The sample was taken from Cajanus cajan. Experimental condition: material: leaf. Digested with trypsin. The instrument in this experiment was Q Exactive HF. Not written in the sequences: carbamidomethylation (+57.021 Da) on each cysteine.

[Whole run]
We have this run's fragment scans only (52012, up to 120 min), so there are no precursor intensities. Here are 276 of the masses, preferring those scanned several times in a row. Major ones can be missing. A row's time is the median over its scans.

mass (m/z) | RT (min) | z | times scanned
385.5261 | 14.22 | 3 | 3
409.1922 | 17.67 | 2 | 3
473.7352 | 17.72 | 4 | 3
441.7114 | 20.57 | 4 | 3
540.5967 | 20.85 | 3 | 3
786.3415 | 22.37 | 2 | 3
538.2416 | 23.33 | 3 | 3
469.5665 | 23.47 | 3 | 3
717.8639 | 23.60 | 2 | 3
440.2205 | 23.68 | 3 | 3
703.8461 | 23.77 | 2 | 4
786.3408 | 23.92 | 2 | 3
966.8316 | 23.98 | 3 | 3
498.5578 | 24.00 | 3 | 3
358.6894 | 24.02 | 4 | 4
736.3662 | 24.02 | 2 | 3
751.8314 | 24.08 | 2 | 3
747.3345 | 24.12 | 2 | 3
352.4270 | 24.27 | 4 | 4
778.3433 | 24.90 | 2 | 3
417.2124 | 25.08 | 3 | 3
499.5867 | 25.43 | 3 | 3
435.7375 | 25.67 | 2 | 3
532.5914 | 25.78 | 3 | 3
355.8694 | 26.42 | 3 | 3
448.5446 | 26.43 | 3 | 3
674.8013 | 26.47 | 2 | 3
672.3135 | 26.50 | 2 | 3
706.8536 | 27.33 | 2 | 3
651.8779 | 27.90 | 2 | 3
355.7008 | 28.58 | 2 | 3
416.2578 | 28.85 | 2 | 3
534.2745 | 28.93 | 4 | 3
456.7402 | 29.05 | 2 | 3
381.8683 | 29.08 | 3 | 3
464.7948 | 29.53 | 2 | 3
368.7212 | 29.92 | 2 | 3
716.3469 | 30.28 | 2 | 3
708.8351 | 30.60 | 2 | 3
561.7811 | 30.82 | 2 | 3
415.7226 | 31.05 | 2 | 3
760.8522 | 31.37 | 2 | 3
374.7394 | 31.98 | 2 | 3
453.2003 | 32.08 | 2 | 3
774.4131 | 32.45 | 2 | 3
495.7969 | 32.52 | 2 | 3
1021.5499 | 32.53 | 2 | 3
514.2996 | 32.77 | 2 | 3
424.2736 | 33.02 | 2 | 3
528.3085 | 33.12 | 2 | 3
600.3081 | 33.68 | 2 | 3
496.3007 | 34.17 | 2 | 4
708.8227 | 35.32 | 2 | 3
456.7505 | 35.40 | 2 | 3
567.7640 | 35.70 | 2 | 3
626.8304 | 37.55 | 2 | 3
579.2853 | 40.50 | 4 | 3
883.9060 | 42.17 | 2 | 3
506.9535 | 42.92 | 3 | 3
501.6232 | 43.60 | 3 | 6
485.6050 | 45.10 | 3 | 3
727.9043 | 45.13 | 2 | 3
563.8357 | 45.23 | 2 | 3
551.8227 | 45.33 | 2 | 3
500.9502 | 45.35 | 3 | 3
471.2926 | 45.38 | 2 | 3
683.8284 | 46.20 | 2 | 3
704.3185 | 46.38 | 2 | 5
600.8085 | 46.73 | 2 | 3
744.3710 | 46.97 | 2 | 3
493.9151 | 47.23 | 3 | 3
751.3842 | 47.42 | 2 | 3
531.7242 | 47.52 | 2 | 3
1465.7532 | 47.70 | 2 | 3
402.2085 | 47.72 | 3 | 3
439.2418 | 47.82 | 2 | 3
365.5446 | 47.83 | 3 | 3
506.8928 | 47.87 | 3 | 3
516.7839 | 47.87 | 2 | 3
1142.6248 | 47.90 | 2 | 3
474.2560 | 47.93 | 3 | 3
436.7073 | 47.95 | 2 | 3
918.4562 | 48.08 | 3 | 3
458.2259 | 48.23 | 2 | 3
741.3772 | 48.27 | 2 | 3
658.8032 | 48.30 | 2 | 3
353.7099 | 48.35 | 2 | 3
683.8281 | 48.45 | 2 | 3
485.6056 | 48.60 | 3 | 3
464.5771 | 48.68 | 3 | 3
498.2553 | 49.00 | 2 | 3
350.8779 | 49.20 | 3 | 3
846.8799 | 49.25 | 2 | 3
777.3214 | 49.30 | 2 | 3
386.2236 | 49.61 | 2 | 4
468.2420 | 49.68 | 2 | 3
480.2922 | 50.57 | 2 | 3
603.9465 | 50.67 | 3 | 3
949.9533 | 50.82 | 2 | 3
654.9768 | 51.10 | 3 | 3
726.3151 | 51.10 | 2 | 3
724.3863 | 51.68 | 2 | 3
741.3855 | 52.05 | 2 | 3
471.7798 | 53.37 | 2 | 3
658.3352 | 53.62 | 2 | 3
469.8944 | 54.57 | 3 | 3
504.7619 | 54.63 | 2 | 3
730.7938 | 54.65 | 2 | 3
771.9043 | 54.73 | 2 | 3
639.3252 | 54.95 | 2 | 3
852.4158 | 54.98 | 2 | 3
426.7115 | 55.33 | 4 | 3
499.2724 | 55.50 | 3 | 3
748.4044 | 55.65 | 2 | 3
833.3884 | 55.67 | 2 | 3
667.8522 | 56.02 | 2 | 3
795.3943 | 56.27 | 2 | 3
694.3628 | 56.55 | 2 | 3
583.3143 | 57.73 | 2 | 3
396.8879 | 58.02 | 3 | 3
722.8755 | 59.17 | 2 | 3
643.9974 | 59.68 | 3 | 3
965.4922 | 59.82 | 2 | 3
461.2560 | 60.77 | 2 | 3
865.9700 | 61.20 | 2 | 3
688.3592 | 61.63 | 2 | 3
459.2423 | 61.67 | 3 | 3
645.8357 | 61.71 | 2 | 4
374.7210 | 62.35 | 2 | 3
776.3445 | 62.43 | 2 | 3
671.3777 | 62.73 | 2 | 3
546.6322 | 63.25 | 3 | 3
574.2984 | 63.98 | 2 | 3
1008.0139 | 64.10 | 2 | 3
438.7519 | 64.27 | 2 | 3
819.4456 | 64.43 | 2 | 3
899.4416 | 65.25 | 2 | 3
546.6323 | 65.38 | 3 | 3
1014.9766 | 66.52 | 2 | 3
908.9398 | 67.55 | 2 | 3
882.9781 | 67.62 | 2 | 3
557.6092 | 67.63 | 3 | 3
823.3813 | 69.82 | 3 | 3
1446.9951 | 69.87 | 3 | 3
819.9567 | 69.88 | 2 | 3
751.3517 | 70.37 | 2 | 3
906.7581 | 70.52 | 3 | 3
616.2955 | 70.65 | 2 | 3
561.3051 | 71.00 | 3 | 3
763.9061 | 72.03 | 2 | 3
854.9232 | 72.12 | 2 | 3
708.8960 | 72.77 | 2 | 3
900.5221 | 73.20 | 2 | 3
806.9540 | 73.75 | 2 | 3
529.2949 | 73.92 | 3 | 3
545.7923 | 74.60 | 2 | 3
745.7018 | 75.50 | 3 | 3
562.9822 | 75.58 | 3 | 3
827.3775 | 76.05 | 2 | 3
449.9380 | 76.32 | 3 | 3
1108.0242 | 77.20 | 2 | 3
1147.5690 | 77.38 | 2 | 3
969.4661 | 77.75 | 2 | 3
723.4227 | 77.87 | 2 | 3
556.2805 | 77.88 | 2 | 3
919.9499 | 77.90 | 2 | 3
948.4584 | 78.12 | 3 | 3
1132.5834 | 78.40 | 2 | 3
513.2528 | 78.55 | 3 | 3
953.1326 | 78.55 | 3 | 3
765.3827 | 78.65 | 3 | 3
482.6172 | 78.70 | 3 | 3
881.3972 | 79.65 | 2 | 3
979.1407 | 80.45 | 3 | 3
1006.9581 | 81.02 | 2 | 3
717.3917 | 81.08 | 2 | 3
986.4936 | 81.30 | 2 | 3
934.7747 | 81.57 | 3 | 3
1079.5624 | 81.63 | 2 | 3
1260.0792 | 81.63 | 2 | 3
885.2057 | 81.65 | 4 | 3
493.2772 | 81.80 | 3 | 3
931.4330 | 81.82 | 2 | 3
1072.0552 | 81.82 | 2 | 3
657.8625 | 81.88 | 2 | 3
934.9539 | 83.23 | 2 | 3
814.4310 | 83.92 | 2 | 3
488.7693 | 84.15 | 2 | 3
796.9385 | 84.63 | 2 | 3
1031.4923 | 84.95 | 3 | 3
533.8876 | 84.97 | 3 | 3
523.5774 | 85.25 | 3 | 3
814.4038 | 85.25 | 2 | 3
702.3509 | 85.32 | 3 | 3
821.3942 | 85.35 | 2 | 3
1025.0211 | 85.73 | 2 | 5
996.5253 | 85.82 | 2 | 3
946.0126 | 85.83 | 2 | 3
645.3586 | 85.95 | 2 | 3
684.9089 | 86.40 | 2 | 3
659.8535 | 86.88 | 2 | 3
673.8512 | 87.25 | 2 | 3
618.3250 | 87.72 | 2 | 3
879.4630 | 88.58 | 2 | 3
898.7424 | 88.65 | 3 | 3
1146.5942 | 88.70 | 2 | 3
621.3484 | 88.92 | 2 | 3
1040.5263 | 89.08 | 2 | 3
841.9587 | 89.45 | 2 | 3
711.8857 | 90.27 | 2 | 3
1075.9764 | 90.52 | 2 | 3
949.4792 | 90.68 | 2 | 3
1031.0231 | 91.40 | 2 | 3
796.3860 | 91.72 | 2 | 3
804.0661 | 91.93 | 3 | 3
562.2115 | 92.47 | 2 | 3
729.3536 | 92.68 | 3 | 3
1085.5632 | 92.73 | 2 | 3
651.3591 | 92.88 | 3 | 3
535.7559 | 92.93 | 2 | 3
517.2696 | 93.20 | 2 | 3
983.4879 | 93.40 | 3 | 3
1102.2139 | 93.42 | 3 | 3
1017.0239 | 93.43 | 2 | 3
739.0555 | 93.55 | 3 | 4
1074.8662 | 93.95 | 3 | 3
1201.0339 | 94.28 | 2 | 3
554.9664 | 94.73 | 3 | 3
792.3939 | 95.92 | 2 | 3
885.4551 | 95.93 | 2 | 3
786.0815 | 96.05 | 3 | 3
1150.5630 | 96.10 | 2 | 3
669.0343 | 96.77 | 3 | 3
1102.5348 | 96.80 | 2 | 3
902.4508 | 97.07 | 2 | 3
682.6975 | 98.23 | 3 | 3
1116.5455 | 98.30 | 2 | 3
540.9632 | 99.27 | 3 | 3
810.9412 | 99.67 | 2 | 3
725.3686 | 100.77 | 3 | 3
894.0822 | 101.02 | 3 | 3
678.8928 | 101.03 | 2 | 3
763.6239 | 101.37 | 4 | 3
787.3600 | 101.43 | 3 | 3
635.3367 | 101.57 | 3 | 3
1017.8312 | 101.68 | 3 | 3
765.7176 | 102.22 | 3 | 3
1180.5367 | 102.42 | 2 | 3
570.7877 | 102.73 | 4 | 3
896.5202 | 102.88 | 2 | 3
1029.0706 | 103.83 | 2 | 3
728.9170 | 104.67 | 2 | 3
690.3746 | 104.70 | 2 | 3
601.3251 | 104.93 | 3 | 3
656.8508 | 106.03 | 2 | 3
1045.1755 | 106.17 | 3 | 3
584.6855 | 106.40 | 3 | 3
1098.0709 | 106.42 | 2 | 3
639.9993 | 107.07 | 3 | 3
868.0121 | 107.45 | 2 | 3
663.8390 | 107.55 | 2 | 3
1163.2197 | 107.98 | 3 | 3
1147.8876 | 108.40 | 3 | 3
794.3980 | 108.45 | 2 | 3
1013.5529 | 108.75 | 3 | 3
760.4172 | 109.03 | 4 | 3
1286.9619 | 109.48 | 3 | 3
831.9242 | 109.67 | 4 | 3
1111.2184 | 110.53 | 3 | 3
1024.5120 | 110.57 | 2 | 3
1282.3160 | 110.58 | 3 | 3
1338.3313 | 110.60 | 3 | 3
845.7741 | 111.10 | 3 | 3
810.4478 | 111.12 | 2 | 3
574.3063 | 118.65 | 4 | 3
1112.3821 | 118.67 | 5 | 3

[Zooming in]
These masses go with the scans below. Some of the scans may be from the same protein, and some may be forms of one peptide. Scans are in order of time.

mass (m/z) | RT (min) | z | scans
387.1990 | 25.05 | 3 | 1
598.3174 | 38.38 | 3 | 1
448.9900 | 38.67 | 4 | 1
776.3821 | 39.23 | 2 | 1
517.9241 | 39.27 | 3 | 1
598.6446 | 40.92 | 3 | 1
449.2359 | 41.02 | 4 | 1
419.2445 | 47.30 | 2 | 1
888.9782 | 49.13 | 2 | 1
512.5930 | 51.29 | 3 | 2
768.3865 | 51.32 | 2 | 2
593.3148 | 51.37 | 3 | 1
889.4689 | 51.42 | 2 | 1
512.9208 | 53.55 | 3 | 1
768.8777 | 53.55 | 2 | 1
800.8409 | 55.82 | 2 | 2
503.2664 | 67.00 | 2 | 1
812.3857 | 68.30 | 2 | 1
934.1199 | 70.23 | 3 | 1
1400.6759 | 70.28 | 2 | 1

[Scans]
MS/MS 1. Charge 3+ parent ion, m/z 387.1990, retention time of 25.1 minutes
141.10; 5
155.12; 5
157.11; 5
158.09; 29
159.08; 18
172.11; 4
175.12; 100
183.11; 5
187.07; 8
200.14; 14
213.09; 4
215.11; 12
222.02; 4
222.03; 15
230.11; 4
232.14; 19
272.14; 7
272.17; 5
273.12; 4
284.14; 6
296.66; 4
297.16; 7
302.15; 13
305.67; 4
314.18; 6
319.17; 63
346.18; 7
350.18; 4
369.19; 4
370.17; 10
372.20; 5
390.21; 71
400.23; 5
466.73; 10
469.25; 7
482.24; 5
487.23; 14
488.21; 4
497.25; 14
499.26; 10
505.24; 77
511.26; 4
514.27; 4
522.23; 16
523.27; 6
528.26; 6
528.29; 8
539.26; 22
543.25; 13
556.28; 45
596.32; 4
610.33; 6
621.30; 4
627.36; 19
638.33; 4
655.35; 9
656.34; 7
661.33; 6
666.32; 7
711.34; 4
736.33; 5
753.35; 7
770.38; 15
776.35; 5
Labelled peaks:
175.12: y1 +R
232.14: y2 +G
319.17: y3 +S
390.21: y4 +A
505.24: y5 +D
661.33: y7 +GV
776.35: y8 +D
466.73: y9++ +R
523.27: y10++ +L
499.26: b4
556.28: b5 +G
655.35: b6 +V
770.38: b7 +D
157.11: y1-H2O
158.09: y1-NH3
215.11: y2-NH3
302.15: y3-NH3
372.20: y4-H2O
487.23: y5-H2O
488.21: y5-NH3
514.27: y10-H2O++
482.24: b4-NH3
539.26: b5-NH3
638.33: b6-NH3
753.35: b7-NH3
200.14: a2
528.29: a5
627.36: a6
159.08: AS internal
187.07: DA internal
272.14: RD internal
Possible peptides: {"NLRDGVDASGR": "99%"}
From: Photosystem II 10 kDa polypeptide, chloroplastic (KK1_014449, A0A151SW65)

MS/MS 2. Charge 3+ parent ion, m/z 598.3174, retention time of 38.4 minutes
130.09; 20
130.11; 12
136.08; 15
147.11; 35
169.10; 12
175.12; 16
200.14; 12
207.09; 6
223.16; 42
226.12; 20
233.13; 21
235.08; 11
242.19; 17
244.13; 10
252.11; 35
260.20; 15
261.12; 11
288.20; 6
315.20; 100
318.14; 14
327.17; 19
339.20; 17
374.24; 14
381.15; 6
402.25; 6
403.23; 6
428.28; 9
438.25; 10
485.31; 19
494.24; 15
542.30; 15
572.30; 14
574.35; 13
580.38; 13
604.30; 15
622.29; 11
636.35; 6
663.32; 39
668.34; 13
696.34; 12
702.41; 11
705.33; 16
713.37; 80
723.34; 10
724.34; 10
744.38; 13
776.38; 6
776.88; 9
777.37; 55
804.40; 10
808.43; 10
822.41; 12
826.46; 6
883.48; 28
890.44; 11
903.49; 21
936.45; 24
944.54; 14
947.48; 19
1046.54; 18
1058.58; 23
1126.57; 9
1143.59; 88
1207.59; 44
Labelled peaks:
175.12: y1 +R
288.20: y2 +L
402.25: y3 +N
663.32: y6 +GGM[Oxidation]
777.37: y7 +N
890.44: y8 +I
947.48: y9 +G
1207.59: y11 +PY
604.30: y11++
668.34: y12++ +K
776.38: y14++ +TD
242.19: b2 +IK
903.49: b8
542.30: y5-CH4SO
713.37: y7-CH4SO
826.46: y8-CH4SO
883.48: y9-CH4SO
1046.54: y10-CH4SO
1143.59: y11-CH4SO
572.30: y11-CH4SO++
636.35: y12-CH4SO++
744.38: y14-CH4SO++
318.14: PYG internal
136.08: imm. Y
776.88: y14++ M+1
Possible peptides: {"IKTDKPYGINGGM[Oxidation]NLR": "99%"}
From: Photosystem II 10 kDa polypeptide, chloroplastic (KK1_014449, A0A151SW65)
Further peaks fit a co-eluting peptide: HNEIQTVNIK (2+), giving y1 147.11, b2 252.11, y2 260.20, y3 374.24, b3 381.15, b4 494.24, y5 574.35, b5 622.29, y6 702.41, b6 723.34, b7 822.41, b8 936.45, y8 944.54, y9 1058.58

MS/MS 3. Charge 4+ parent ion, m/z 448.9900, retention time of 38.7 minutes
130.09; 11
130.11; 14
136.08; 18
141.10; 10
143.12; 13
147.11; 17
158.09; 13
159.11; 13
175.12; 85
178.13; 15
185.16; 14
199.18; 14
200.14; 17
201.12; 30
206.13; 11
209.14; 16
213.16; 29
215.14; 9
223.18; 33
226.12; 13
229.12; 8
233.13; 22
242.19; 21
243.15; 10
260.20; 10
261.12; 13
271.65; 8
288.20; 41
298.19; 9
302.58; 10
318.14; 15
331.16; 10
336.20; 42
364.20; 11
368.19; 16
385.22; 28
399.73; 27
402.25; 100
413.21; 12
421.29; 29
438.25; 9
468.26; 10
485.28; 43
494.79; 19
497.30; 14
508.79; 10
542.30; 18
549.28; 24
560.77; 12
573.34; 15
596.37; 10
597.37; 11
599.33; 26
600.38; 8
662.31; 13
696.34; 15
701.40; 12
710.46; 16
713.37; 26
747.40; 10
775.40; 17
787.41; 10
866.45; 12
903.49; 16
The same neutral mass as scan 2, in a different charge state and at about the same time. Shared peaks include scan 2's b2, b8, y1, y2 and y3.
Labelled peaks:
175.12: y1 +R
288.20: y2 +L
402.25: y3 +N
549.28: y4 +M[Oxidation]
242.19: b2 +IK
903.49: b8
508.79: b9++ +I
158.09: y1-NH3
385.22: y3-NH3
485.28: y4-CH4SO
542.30: y5-CH4SO
599.33: y6-CH4SO
713.37: y7-CH4SO
318.14: PYG internal
136.08: imm. Y
Possible peptides: {"IKTDKPYGINGGM[Oxidation]NLR": "90%"}
From: Photosystem II 10 kDa polypeptide, chloroplastic (KK1_014449, A0A151SW65)

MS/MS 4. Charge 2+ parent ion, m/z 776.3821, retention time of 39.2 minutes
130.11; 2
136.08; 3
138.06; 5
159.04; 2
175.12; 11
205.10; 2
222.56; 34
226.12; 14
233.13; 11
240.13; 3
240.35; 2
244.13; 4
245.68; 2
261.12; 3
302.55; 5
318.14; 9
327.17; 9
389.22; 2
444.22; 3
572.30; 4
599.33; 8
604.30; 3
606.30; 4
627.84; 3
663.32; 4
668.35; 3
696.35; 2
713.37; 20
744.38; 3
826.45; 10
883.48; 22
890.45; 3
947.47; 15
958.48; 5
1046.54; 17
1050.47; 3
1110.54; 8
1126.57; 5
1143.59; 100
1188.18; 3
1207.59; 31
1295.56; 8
Relative to scan 2, the neutral mass is about 241.18 Da lighter. The peaks in common include that scan's y1, y6, y8, y9, y11, y11++ and y12++.
Labelled peaks:
175.12: y1 +R
606.30: y5
663.32: y6 +G
890.45: y8 +IN
947.47: y9 +G
1110.54: y10 +Y
1207.59: y11 +P
604.30: y11++
668.35: y12++ +K
599.33: y6-CH4SO
713.37: y7-CH4SO
826.45: y8-CH4SO
883.48: y9-CH4SO
1046.54: y10-CH4SO
1143.59: y11-CH4SO
572.30: y11-CH4SO++
327.17: b3-H2O
744.38: precursor-CH4SO++
318.14: PYG internal
389.22: KPY internal
136.08: imm. Y
Possible peptides: {"TDKPYGINGGM[Oxidation]NLR": "99%"}
From: Photosystem II 10 kDa polypeptide, chloroplastic (KK1_014449, A0A151SW65)

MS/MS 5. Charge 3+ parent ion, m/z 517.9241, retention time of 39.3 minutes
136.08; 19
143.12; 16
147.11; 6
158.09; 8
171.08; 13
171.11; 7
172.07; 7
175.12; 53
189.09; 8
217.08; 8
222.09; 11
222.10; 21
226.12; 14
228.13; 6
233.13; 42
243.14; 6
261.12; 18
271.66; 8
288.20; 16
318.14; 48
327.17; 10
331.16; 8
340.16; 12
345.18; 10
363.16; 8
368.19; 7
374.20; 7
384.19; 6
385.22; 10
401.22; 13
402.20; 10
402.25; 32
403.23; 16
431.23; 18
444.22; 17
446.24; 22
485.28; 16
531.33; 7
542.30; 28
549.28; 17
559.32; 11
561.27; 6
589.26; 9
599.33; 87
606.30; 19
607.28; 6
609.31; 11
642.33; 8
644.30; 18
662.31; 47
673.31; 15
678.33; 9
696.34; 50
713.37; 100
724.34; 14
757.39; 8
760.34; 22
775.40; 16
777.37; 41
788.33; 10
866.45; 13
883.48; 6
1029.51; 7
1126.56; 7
Relative to scan 2, the neutral mass is about 241.18 Da lighter. Shared peaks include scan 2's y1, y2, y3 and y7. Shifted by that mass: that scan's b8 to 662.31 (b6 here).
Labelled peaks:
175.12: y1 +R
288.20: y2 +L
402.25: y3 +N
549.28: y4 +M[Oxidation]
606.30: y5 +G
777.37: y7 +NG
217.08: b2 +TD
345.18: b3 +K
662.31: b6 +PYG
775.40: b7 +I
158.09: y1-NH3
385.22: y3-NH3
485.28: y4-CH4SO
542.30: y5-CH4SO
599.33: y6-CH4SO
713.37: y7-CH4SO
760.34: y7-NH3
883.48: y9-CH4SO
327.17: b3-H2O
644.30: b6-H2O
757.39: b7-H2O
189.09: a2
318.14: PYG internal
431.23: PYGI internal
446.24: KPYG internal
136.08: imm. Y
Possible peptides: {"TDKPYGINGGM[Oxidation]NLR": "99%"}
From: Photosystem II 10 kDa polypeptide, chloroplastic (KK1_014449, A0A151SW65)

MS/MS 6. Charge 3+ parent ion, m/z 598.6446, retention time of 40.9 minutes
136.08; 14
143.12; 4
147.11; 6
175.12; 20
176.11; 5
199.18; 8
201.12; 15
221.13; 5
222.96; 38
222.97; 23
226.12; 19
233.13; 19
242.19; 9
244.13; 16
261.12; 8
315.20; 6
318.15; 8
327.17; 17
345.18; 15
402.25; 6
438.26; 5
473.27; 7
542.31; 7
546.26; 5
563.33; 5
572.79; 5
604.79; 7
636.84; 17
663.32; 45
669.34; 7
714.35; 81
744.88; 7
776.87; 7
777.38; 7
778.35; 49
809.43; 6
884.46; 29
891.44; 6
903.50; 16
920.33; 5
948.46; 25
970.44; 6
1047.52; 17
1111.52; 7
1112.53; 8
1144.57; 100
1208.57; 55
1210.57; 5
Relative to scan 3, the neutral mass is about 0.98 Da heavier. Shared peaks include that scan's b2, b8, y1 and y3.
Labelled peaks:
175.12: y1 +R
402.25: y3 +NL
663.32: y6 +GGM[Oxidation]
778.35: y7 +N[Deamidated]
891.44: y8 +I
948.46: y9 +G
1111.52: y10 +Y
1208.57: y11 +P
604.79: y11++
776.87: y14++ +TDK
242.19: b2 +IK
903.50: b8
542.31: y5-CH4SO
714.35: y7-CH4SO
884.46: y9-CH4SO
1047.52: y10-CH4SO
1144.57: y11-CH4SO
572.79: y11-CH4SO++
744.88: y14-CH4SO++
318.15: PYG internal
327.17: KTD-H2O internal
345.18: KTD internal
473.27: KTDK internal
546.26: PYGIN[Deamidated] internal
136.08: imm. Y
777.38: y14++ M+1
1112.53: y10 M+1
Possible peptides: {"IKTDKPYGIN[Deamidated]GGM[Oxidation]NLR": "99%"}
From: Photosystem II 10 kDa polypeptide, chloroplastic (KK1_014449, A0A151SW65)

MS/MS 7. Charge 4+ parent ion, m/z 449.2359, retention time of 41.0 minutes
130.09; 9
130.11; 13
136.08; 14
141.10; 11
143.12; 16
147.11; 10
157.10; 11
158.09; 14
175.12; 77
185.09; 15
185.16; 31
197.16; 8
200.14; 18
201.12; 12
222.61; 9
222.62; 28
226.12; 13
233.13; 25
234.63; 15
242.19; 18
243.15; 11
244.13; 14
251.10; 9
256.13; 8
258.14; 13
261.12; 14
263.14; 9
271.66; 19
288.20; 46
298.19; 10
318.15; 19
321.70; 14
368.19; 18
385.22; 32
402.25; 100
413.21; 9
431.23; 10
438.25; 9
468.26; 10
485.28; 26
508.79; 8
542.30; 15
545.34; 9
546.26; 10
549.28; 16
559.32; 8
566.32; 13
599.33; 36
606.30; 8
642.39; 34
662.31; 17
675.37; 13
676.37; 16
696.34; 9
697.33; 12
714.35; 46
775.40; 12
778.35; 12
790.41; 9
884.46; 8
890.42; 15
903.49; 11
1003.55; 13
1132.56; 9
Same neutral mass as scan 6, in a different charge state and at about the same time. Recurring here: that scan's b2, b8, y1, y3 and y7.
Labelled peaks:
175.12: y1 +R
288.20: y2 +L
402.25: y3 +N
549.28: y4 +M[Oxidation]
606.30: y5 +G
778.35: y7 +N[Deamidated]G
242.19: b2 +IK
903.49: b8
508.79: b9++ +I
158.09: y1-NH3
385.22: y3-NH3
485.28: y4-CH4SO
542.30: y5-CH4SO
599.33: y6-CH4SO
714.35: y7-CH4SO
884.46: y9-CH4SO
318.15: PYG internal
431.23: PYGI internal
546.26: PYGIN[Deamidated] internal
136.08: imm. Y
Possible peptides: {"IKTDKPYGIN[Deamidated]GGM[Oxidation]NLR": "90%"}
From: Photosystem II 10 kDa polypeptide, chloroplastic (KK1_014449, A0A151SW65)

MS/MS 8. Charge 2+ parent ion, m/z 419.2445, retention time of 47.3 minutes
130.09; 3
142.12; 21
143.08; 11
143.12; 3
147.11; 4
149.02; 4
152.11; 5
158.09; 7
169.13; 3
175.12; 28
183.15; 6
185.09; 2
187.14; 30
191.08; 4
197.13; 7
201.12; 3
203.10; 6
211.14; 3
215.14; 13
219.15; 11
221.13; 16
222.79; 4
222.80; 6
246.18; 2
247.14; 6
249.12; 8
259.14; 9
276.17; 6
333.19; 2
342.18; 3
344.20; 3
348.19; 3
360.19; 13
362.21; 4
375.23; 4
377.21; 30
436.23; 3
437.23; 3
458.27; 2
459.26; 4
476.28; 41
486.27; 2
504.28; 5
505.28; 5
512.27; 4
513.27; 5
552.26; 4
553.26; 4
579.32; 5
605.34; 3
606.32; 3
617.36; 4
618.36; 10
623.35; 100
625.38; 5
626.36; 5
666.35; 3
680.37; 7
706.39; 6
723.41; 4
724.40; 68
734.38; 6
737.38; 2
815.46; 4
Labelled peaks:
175.12: y1 +R
276.17: y2 +T
377.21: y3 +T
476.28: y4 +V
623.35: y5 +F
724.40: y6 +T
215.14: b2 +IT
362.21: b3 +F
158.09: y1-NH3
259.14: y2-NH3
360.19: y3-NH3
458.27: y4-H2O
459.26: y4-NH3
605.34: y5-H2O
606.32: y5-NH3
706.39: y6-H2O
197.13: b2-H2O
344.20: b3-H2O
187.14: a2
185.09: TT-H2O internal
201.12: VT internal
203.10: TT internal
219.15: FV-CO internal
221.13: TF-CO internal
247.14: FV internal
249.12: TF internal
348.19: TFV internal
Possible peptides: {"ITFVTTR": "99%"}
From: UDP-glucosyltransferase At1g05670 family (KK1_037319, A0A151RFM8)

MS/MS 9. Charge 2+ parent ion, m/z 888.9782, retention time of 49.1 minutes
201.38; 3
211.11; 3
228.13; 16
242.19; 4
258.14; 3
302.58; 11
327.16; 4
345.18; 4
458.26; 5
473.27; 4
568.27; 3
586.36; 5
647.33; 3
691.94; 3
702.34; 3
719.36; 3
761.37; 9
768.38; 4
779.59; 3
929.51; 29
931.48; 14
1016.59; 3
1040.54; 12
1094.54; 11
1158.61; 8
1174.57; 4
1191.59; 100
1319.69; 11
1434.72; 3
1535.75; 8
Relative to scan 2, the neutral mass is about 15.99 Da lighter. Shared peaks include scan 2's b2. Moved by the same mass, divided by the ion's charge: scan 2's y6 to 647.33, y7 to 761.37, y9 to 931.48, y11 to 1191.59, y14++ to 768.38.
Labelled peaks:
647.33: y6
761.37: y7 +N
931.48: y9 +GI
1094.54: y10 +Y
1191.59: y11 +P
1319.69: y12 +K
1434.72: y13 +D
1535.75: y14 +T
768.38: y14++
242.19: b2 +IK
458.26: b4 +TD
586.36: b5 +K
1016.59: b9
1174.57: y11-NH3
228.13: IN internal
327.16: KTD-H2O internal
345.18: KTD internal
473.27: KTDK internal
Possible peptides: {"IKTDKPYGINGGMNLR": "99%"}
From: Photosystem II 10 kDa polypeptide, chloroplastic (KK1_014449, A0A151SW65)

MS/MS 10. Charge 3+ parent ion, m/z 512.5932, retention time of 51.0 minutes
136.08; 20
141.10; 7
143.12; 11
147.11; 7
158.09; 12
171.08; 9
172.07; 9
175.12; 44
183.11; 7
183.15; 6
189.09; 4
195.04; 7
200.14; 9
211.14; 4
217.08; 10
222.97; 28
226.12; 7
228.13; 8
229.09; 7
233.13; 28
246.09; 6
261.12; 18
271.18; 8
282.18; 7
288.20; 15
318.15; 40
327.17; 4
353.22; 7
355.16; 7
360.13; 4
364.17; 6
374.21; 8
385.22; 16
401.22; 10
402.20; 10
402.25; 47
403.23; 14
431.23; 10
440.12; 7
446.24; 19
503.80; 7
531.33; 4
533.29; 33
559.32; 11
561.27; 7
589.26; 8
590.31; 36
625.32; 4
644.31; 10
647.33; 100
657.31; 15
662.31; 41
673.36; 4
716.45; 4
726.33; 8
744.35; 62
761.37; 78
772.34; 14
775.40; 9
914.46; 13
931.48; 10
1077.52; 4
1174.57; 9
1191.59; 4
Relative to scan 4, the neutral mass is about 15.99 Da lighter. Shared peaks include scan 4's y1. Shifted by that mass: scan 4's y5 to 590.31, y6 to 647.33, y9 to 931.48, y11 to 1191.59.
Labelled peaks:
175.12: y1 +R
288.20: y2 +L
402.25: y3 +N
533.29: y4 +M
590.31: y5 +G
647.33: y6 +G
761.37: y7 +N
931.48: y9 +GI
1191.59: y11 +PY
217.08: b2 +TD
662.31: b6
775.40: b7 +I
158.09: y1-NH3
271.18: y2-NH3
385.22: y3-NH3
744.35: y7-NH3
914.46: y9-NH3
1077.52: y10-NH3
1174.57: y11-NH3
327.17: b3-H2O
644.31: b6-H2O
189.09: a2
172.07: NG internal
200.14: IN-CO internal
228.13: IN internal
229.09: NGG internal
233.13: PY-CO internal
246.09: MN internal
261.12: PY internal
318.15: PYG internal
360.13: NGGM internal
431.23: PYGI internal
446.24: KPYG internal
136.08: imm. Y
Possible peptides: {"TDKPYGINGGMNLR": "99%"}
From: Photosystem II 10 kDa polypeptide, chloroplastic (KK1_014449, A0A151SW65)

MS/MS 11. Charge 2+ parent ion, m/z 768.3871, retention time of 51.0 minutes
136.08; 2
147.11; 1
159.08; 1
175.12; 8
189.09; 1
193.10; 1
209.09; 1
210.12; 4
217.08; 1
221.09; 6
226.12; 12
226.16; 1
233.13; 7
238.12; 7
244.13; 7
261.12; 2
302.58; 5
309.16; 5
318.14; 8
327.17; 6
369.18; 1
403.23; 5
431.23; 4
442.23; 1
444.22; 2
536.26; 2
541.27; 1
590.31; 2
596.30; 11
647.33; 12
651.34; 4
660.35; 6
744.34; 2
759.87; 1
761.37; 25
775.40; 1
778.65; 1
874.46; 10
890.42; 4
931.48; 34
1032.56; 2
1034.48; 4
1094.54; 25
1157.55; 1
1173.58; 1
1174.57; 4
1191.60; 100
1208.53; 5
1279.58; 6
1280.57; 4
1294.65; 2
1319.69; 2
The same neutral mass as scan 10, in a different charge state and at about the same time. Shared peaks include scan 10's b2, b7, y1, y5, y6, y7, y9 and y11.
Labelled peaks:
175.12: y1 +R
590.31: y5
647.33: y6 +G
761.37: y7 +N
874.46: y8 +I
931.48: y9 +G
1094.54: y10 +Y
1191.60: y11 +P
596.30: y11++
1319.69: y12 +K
660.35: y12++
217.08: b2 +TD
442.23: b4 +KP
775.40: b7 +YGI
744.34: y7-NH3
1174.57: y11-NH3
327.17: b3-H2O
189.09: a2
759.87: precursor-NH3++
193.10: YG-CO internal
221.09: YG internal
226.16: KP internal
233.13: PY-CO internal
244.13: DK internal
261.12: PY internal
318.14: PYG internal
431.23: PYGI internal
136.08: imm. Y
Possible peptides: {"TDKPYGINGGMNLR": "99%"}
From: Photosystem II 10 kDa polypeptide, chloroplastic (KK1_014449, A0A151SW65)

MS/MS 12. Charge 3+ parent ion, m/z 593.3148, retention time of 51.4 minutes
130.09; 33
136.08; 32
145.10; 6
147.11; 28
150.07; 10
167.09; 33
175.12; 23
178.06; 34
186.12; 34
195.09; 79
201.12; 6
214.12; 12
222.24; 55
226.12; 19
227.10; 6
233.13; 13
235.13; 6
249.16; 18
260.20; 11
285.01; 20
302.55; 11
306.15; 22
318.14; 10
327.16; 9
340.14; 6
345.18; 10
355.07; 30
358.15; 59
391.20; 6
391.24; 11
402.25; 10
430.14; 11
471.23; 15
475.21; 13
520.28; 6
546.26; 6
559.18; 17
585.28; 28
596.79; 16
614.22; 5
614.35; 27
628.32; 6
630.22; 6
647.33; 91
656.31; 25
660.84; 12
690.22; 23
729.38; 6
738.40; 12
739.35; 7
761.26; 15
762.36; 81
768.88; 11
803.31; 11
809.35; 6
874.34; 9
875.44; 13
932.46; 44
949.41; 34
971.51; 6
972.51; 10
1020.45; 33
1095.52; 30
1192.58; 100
Compared with scan 9, the neutral mass is about 0.98 Da heavier. Shared peaks include that scan's y6. Moved by the same mass, divided by the ion's charge: scan 9's y7 to 762.36, y9 to 932.46, y10 to 1095.52, y11 to 1192.58, y14++ to 768.88.
Labelled peaks:
175.12: y1 +R
402.25: y3 +NL
647.33: y6 +GGM
762.36: y7 +N[Deamidated]
875.44: y8 +I
932.46: y9 +G
1095.52: y10 +Y
1192.58: y11 +P
596.79: y11++
660.84: y12++ +K
768.88: y14++ +TD
318.14: PYG internal
327.16: KTD-H2O internal
345.18: KTD internal
546.26: PYGIN[Deamidated] internal
136.08: imm. Y
Possible peptides: {"IKTDKPYGIN[Deamidated]GGMNLR": "99%"}
From: Photosystem II 10 kDa polypeptide, chloroplastic (KK1_014449, A0A151SW65)

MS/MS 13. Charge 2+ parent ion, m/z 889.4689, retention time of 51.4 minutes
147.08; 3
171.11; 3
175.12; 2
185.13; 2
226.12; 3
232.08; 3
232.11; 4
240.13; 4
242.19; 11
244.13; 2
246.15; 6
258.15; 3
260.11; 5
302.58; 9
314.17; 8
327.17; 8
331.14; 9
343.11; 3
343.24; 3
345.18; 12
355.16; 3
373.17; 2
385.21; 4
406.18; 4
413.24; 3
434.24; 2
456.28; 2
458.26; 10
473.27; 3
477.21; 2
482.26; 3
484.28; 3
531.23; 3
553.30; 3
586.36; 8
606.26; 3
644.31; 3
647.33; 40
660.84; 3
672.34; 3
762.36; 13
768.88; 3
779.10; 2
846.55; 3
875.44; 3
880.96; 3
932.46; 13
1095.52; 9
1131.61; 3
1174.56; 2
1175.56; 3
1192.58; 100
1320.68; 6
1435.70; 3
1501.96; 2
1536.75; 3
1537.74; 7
The same neutral mass as scan 12, in a different charge state and at about the same time. Recurring here: scan 12's y6, y7, y8, y9, y10, y11, y12++ and y14++.
Labelled peaks:
175.12: y1 +R
647.33: y6
762.36: y7 +N[Deamidated]
875.44: y8 +I
932.46: y9 +G
1095.52: y10 +Y
1192.58: y11 +P
1320.68: y12 +K
660.84: y12++
1435.70: y13 +D
1536.75: y14 +T
768.88: y14++
242.19: b2 +IK
343.24: b3 +T
458.26: b4 +D
586.36: b5 +K
1131.61: b10
1175.56: y11-NH3
880.96: precursor-NH3++
171.11: GI internal
244.13: DK internal
327.17: KTD-H2O internal
345.18: KTD internal
473.27: KTDK internal
Possible peptides: {"IKTDKPYGIN[Deamidated]GGMNLR": "99%"}
From: Photosystem II 10 kDa polypeptide, chloroplastic (KK1_014449, A0A151SW65)

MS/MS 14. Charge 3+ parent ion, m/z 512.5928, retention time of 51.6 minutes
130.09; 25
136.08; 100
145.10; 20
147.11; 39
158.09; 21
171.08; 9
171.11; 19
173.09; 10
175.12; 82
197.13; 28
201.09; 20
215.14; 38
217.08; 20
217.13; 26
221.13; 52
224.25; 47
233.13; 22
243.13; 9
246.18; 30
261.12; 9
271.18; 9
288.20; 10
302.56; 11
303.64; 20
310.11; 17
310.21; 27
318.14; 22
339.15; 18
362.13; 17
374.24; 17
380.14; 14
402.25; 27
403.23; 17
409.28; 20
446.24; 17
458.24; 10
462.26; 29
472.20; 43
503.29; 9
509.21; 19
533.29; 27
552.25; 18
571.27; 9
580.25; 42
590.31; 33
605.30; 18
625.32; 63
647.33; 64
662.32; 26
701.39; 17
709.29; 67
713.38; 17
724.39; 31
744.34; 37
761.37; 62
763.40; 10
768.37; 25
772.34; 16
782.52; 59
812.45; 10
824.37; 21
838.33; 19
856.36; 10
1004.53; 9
The same precursor as scan 10. Shared peaks include that scan's b6, y1, y2, y3, y4, y5, y6 and y7.
Labelled peaks:
175.12: y1 +R
288.20: y2 +L
402.25: y3 +N
533.29: y4 +M
590.31: y5 +G
647.33: y6 +G
761.37: y7 +N
217.08: b2 +TD
173.09: b3++ +K
662.32: b6 +PYG
158.09: y1-NH3
271.18: y2-NH3
744.34: y7-NH3
318.14: PYG internal
446.24: KPYG internal
136.08: imm. Y
Possible peptides: {"TDKPYGINGGMNLR": "99%"}
From: Photosystem II 10 kDa polypeptide, chloroplastic (KK1_014449, A0A151SW65)

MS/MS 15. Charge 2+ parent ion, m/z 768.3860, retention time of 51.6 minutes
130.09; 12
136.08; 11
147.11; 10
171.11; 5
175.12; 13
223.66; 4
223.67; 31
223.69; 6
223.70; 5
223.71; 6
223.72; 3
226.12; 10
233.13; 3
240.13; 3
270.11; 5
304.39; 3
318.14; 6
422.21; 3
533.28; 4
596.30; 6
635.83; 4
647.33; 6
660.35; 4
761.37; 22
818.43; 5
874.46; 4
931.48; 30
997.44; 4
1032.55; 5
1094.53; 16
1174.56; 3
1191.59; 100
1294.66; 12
The same neutral mass as scan 10, in a different charge state. Recurring here: that scan's y1, y6, y7, y9 and y11.
Labelled peaks:
175.12: y1 +R
647.33: y6
761.37: y7 +N
874.46: y8 +I
931.48: y9 +G
1094.53: y10 +Y
1191.59: y11 +P
596.30: y11++
660.35: y12++ +K
1174.56: y11-NH3
171.11: GI internal
318.14: PYG internal
136.08: imm. Y
Possible peptides: {"TDKPYGINGGMNLR": "99%"}
From: Photosystem II 10 kDa polypeptide, chloroplastic (KK1_014449, A0A151SW65)

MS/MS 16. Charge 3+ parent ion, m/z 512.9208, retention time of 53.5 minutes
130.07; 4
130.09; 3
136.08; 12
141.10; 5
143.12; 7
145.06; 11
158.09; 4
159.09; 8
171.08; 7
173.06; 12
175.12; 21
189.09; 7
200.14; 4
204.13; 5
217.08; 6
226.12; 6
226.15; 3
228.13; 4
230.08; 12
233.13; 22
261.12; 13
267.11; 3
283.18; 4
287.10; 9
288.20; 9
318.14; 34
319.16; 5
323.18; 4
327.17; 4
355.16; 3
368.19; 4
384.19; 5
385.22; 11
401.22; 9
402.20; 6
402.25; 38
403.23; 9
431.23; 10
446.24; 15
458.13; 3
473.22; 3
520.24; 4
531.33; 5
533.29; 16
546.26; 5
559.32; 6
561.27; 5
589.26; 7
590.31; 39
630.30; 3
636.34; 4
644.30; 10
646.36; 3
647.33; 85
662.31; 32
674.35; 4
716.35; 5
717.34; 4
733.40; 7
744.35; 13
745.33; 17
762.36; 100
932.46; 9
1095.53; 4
Compared with scan 11, the neutral mass is about 0.98 Da heavier. Shared peaks include scan 11's b2, y1, y5 and y6. Shifted by that mass: scan 11's y7 to 762.36, y9 to 932.46, y10 to 1095.53.
Labelled peaks:
175.12: y1 +R
288.20: y2 +L
402.25: y3 +N
533.29: y4 +M
590.31: y5 +G
647.33: y6 +G
762.36: y7 +N[Deamidated]
932.46: y9 +GI
1095.53: y10 +Y
217.08: b2 +TD
662.31: b6
158.09: y1-NH3
385.22: y3-NH3
630.30: y6-NH3
745.33: y7-NH3
327.17: b3-H2O
644.30: b6-H2O
189.09: a2
145.06: N[Deamidated]G-CO internal
173.06: N[Deamidated]G internal
200.14: NL-CO internal
226.15: KP internal
228.13: NL internal
230.08: N[Deamidated]GG internal
233.13: PY-CO internal
261.12: PY internal
318.14: PYG internal
431.23: PYGI internal
446.24: KPYG internal
546.26: PYGIN[Deamidated] internal
136.08: imm. Y
Possible peptides: {"TDKPYGIN[Deamidated]GGMNLR": "99%"}
From: Photosystem II 10 kDa polypeptide, chloroplastic (KK1_014449, A0A151SW65)

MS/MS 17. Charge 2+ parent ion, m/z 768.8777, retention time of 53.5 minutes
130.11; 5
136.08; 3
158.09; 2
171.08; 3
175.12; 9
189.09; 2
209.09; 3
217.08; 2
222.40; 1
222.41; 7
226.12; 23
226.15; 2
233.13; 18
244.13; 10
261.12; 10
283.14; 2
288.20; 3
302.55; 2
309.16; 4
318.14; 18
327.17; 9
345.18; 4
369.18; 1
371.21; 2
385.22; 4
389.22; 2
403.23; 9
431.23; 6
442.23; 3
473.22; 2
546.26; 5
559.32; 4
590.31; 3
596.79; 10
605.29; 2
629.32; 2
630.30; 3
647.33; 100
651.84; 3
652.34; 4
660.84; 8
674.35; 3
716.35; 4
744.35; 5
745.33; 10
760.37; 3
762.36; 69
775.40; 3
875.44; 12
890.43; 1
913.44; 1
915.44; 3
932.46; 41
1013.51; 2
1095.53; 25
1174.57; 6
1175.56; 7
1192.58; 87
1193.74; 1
The same neutral mass as scan 16, in a different charge state and at about the same time. Recurring here: that scan's b2, y1, y2, y5, y6, y7, y9 and y10.
Labelled peaks:
175.12: y1 +R
288.20: y2 +L
590.31: y5 +GMN
647.33: y6 +G
762.36: y7 +N[Deamidated]
875.44: y8 +I
932.46: y9 +G
1095.53: y10 +Y
1192.58: y11 +P
596.79: y11++
660.84: y12++ +K
217.08: b2 +TD
345.18: b3 +K
442.23: b4 +P
605.29: b5 +Y
775.40: b7 +GI
890.43: b8 +N[Deamidated]
158.09: y1-NH3
385.22: y3-NH3
630.30: y6-NH3
745.33: y7-NH3
915.44: y9-NH3
1175.56: y11-NH3
327.17: b3-H2O
189.09: a2
760.37: precursor-NH3++
226.15: KP internal
233.13: PY-CO internal
244.13: DK internal
261.12: PY internal
318.14: PYG internal
389.22: KPY internal
431.23: PYGI internal
546.26: PYGIN[Deamidated] internal
136.08: imm. Y
Possible peptides: {"TDKPYGIN[Deamidated]GGMNLR": "99%"}
From: Photosystem II 10 kDa polypeptide, chloroplastic (KK1_014449, A0A151SW65)

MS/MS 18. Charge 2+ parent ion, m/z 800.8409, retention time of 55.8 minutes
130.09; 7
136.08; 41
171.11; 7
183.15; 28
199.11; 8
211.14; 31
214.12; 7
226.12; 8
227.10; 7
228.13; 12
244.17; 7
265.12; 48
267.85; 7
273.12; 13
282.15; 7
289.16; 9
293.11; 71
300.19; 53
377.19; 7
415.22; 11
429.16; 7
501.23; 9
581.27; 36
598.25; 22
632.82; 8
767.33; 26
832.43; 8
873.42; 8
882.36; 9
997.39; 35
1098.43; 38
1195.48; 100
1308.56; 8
Labelled peaks:
289.16: y2 +NR
581.27: y4 +YE
767.33: y6 +AD
882.36: y7 +D
997.39: y8 +D
1098.43: y9 +T
1195.48: y10 +P
598.25: y10++
1308.56: y11 +L
293.11: b2 +YE
265.12: a2
171.11: PT-CO internal
183.15: LP-CO internal
199.11: PT internal
211.14: LP internal
429.16: PTDD internal
136.08: imm. Y
Possible peptides: {"YELPTDDADYENR": "99%"}
From: RING-type E3 ubiquitin transferase (KK1_008412, A0A151TQ64)

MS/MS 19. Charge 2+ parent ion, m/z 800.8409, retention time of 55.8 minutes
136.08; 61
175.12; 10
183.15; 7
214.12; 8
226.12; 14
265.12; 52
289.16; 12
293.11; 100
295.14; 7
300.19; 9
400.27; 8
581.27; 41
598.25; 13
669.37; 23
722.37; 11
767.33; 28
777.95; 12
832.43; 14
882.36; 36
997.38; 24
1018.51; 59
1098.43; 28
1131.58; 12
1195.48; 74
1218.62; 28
Same precursor as scan 18 and at about the same time. Shared peaks include that scan's y2, y4, y6, y7, y8, y9, y10 and y10++.
Labelled peaks:
175.12: y1 +R
289.16: y2 +N
581.27: y4 +YE
767.33: y6 +AD
882.36: y7 +D
997.38: y8 +D
1098.43: y9 +T
1195.48: y10 +P
598.25: y10++
293.11: b2 +YE
265.12: a2
136.08: imm. Y
Possible peptides: {"YELPTDDADYENR": "99%"}
From: RING-type E3 ubiquitin transferase (KK1_008412, A0A151TQ64)

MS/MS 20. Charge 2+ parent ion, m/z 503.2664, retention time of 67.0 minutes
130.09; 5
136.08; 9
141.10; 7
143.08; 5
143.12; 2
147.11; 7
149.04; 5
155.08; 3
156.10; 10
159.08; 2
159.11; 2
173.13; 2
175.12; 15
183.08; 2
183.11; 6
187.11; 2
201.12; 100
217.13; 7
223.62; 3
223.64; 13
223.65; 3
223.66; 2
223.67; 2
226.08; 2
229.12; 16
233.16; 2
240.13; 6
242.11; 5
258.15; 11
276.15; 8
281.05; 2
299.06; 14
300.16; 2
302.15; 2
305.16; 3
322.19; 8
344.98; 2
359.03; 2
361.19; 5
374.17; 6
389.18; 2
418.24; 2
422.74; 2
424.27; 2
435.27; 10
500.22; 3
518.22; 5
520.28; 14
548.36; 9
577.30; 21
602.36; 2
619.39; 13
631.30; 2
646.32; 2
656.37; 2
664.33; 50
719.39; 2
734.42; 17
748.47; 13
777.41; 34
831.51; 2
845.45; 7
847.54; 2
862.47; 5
Labelled peaks:
147.11: y1 +K
276.15: y2 +E
520.28: y4 +PF
577.30: y5 +G
664.33: y6 +S
777.41: y7 +I
229.12: b2 +DI
130.09: y1-NH3
258.15: y2-H2O
646.32: y6-H2O
201.12: a2
155.08: GP internal
242.11: SGP internal
302.15: GPF internal
374.17: PFE internal
389.18: SGPF internal
Possible peptides: {"DIISGPFEK": "95%"}
From: Chalcone-flavonone isomerase family protein (KK1_031286, A0A151RWY7)

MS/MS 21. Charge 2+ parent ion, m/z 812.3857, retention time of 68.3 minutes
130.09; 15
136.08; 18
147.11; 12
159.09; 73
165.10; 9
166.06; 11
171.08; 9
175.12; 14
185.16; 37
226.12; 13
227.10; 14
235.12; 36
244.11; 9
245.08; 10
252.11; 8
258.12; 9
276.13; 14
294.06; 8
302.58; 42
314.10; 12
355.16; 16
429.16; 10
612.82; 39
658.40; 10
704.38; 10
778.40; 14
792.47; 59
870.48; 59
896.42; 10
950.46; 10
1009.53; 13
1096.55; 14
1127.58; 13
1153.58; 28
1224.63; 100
Labelled peaks: -
Possible peptides: unidentified

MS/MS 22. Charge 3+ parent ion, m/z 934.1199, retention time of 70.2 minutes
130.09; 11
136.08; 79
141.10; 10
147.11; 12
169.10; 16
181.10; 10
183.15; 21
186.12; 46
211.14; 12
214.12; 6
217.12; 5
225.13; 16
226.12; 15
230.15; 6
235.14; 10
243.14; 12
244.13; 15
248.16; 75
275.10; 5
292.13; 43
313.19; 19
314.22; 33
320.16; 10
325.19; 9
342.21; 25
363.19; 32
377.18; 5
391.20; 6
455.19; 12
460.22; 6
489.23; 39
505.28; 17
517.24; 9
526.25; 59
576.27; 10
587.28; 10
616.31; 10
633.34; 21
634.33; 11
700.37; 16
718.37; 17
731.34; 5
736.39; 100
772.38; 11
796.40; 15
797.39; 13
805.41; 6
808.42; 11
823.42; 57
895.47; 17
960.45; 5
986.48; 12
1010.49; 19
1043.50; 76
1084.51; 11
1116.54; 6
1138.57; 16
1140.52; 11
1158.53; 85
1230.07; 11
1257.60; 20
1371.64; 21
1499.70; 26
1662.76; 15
Labelled peaks:
147.11: y1 +K
248.16: y2 +T
363.19: y3 +D
526.25: y4 +Y
736.39: y6 +PI
823.42: y7 +S
986.48: y8 +Y
1043.50: y9 +G
1158.53: y10 +D
1257.60: y11 +V
1371.64: y12 +N
1499.70: y14 +GA
1662.76: y15 +Y
1084.51: y19++
1230.07: y21++ +YQ
186.12: b2 +GK
243.14: b3 +G
342.21: b4 +V
505.28: b5 +Y
633.34: b6 +Q
796.40: b7 +Y
895.47: b8 +V
1010.49: b9 +D
772.38: b14++
130.09: y1-NH3
230.15: y2-H2O
718.37: y6-H2O
805.41: y7-H2O
1140.52: y10-H2O
169.10: b2-NH3
225.13: b3-H2O
226.12: b3-NH3
325.19: b4-NH3
616.31: b6-NH3
314.22: a4
183.15: PI-CO internal
211.14: PI internal
214.12: NV internal
244.13: DK internal
292.13: YQ internal
320.16: GVY internal
391.20: VYQ internal
455.19: YQY internal
489.23: PIYD internal
136.08: imm. Y
Possible peptides: {"GKGVYQYVDKYGANVDGYSPIYDTK": "99%"}
From: Photosystem II 10 kDa polypeptide, chloroplastic (KK1_014449, A0A151SW65)

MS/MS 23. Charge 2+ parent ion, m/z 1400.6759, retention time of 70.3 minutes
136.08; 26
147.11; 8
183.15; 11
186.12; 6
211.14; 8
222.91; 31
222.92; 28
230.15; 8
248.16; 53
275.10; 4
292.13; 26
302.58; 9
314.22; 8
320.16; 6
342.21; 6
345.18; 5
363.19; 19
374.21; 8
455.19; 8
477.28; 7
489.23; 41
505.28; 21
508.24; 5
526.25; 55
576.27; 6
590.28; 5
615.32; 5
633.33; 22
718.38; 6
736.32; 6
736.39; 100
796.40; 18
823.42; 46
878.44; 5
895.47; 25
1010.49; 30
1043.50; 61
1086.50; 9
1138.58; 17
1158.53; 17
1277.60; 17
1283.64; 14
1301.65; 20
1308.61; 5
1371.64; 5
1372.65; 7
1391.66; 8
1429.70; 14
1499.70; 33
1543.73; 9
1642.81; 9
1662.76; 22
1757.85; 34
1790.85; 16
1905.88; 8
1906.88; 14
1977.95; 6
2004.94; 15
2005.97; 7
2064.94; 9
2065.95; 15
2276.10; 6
Same neutral mass as scan 22, in a different charge state and at about the same time. Shared peaks include that scan's y4, y6, y7, y9, y10, y12, y14 and y15.
Labelled peaks:
147.11: y1 +K
248.16: y2 +T
363.19: y3 +D
526.25: y4 +Y
736.39: y6 +PI
823.42: y7 +S
1043.50: y9 +GY
1158.53: y10 +D
1371.64: y12 +NV
1499.70: y14 +GA
1662.76: y15 +Y
1790.85: y16 +K
1905.88: y17 +D
2004.94: y18 +V
186.12: b2 +GK
342.21: b4 +GV
505.28: b5 +Y
633.33: b6 +Q
796.40: b7 +Y
895.47: b8 +V
1010.49: b9 +D
1138.58: b10 +K
1301.65: b11 +Y
1429.70: b13 +GA
1642.81: b15 +NV
1757.85: b16 +D
1977.95: b18 +GY
2064.94: b19 +S
230.15: y2-H2O
345.18: y3-H2O
508.24: y4-H2O
718.38: y6-H2O
615.32: b6-H2O
878.44: b8-NH3
1283.64: b11-H2O
314.22: a4
477.28: a5
1391.66: precursor-H2O++
183.15: PI-CO internal
211.14: PI internal
292.13: YQ internal
320.16: GVY internal
374.21: PIY internal
455.19: YQY internal
489.23: PIYD internal
590.28: PIYDT internal
136.08: imm. Y
1372.65: y12 M+1
1906.88: y17 M+1
2065.95: b19 M+1
Possible peptides: {"GKGVYQYVDKYGANVDGYSPIYDTK": "99%"}
From: Photosystem II 10 kDa polypeptide, chloroplastic (KK1_014449, A0A151SW65)

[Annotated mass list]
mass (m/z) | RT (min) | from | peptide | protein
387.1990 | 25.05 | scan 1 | NLRDGVDASGR | Photosystem II 10 kDa polypeptide, chloroplastic (A0A151SW65)
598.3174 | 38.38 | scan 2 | IKTDKPYGINGGM[Oxidation]NLR | Photosystem II 10 kDa polypeptide, chloroplastic (A0A151SW65)
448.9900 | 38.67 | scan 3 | IKTDKPYGINGGM[Oxidation]NLR | Photosystem II 10 kDa polypeptide, chloroplastic (A0A151SW65)
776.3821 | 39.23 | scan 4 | TDKPYGINGGM[Oxidation]NLR | Photosystem II 10 kDa polypeptide, chloroplastic (A0A151SW65)
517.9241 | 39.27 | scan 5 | TDKPYGINGGM[Oxidation]NLR | Photosystem II 10 kDa polypeptide, chloroplastic (A0A151SW65)
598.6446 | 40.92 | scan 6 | IKTDKPYGIN[Deamidated]GGM[Oxidation]NLR | Photosystem II 10 kDa polypeptide, chloroplastic (A0A151SW65)
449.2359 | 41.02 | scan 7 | IKTDKPYGIN[Deamidated]GGM[Oxidation]NLR | Photosystem II 10 kDa polypeptide, chloroplastic (A0A151SW65)
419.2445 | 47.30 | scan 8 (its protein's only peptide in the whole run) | ITFVTTR | UDP-glucosyltransferase At1g05670 family (A0A151RFM8) (rests on one peptide)
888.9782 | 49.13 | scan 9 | IKTDKPYGINGGMNLR | Photosystem II 10 kDa polypeptide, chloroplastic (A0A151SW65)
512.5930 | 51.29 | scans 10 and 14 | TDKPYGINGGMNLR | Photosystem II 10 kDa polypeptide, chloroplastic (A0A151SW65)
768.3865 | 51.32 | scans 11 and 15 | TDKPYGINGGMNLR | Photosystem II 10 kDa polypeptide, chloroplastic (A0A151SW65)
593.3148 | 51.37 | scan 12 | IKTDKPYGIN[Deamidated]GGMNLR | Photosystem II 10 kDa polypeptide, chloroplastic (A0A151SW65)
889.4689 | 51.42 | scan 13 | IKTDKPYGIN[Deamidated]GGMNLR | Photosystem II 10 kDa polypeptide, chloroplastic (A0A151SW65)
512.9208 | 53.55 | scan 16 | TDKPYGIN[Deamidated]GGMNLR | Photosystem II 10 kDa polypeptide, chloroplastic (A0A151SW65)
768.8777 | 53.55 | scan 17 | TDKPYGIN[Deamidated]GGMNLR | Photosystem II 10 kDa polypeptide, chloroplastic (A0A151SW65)
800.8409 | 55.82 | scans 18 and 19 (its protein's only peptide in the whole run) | YELPTDDADYENR | RING-type E3 ubiquitin transferase (A0A151TQ64) (rests on one peptide)
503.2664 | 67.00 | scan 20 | DIISGPFEK | Chalcone-flavonone isomerase family protein (A0A151RWY7)
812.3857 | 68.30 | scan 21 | no label | -
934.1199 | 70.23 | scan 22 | GKGVYQYVDKYGANVDGYSPIYDTK | Photosystem II 10 kDa polypeptide, chloroplastic (A0A151SW65)
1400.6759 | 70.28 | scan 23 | GKGVYQYVDKYGANVDGYSPIYDTK | Photosystem II 10 kDa polypeptide, chloroplastic (A0A151SW65)

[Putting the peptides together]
- Scans 1, 2, 3, 4, 5, 6, 7, 9, 10, 11, 12, 13, 14, 15, 16, 17, 22 and 23: 4 peptides of Photosystem II 10 kDa polypeptide, chloroplastic (KK1_014449, A0A151SW65). These scans cover residues 46-69 and 73-97 of its 139 residues.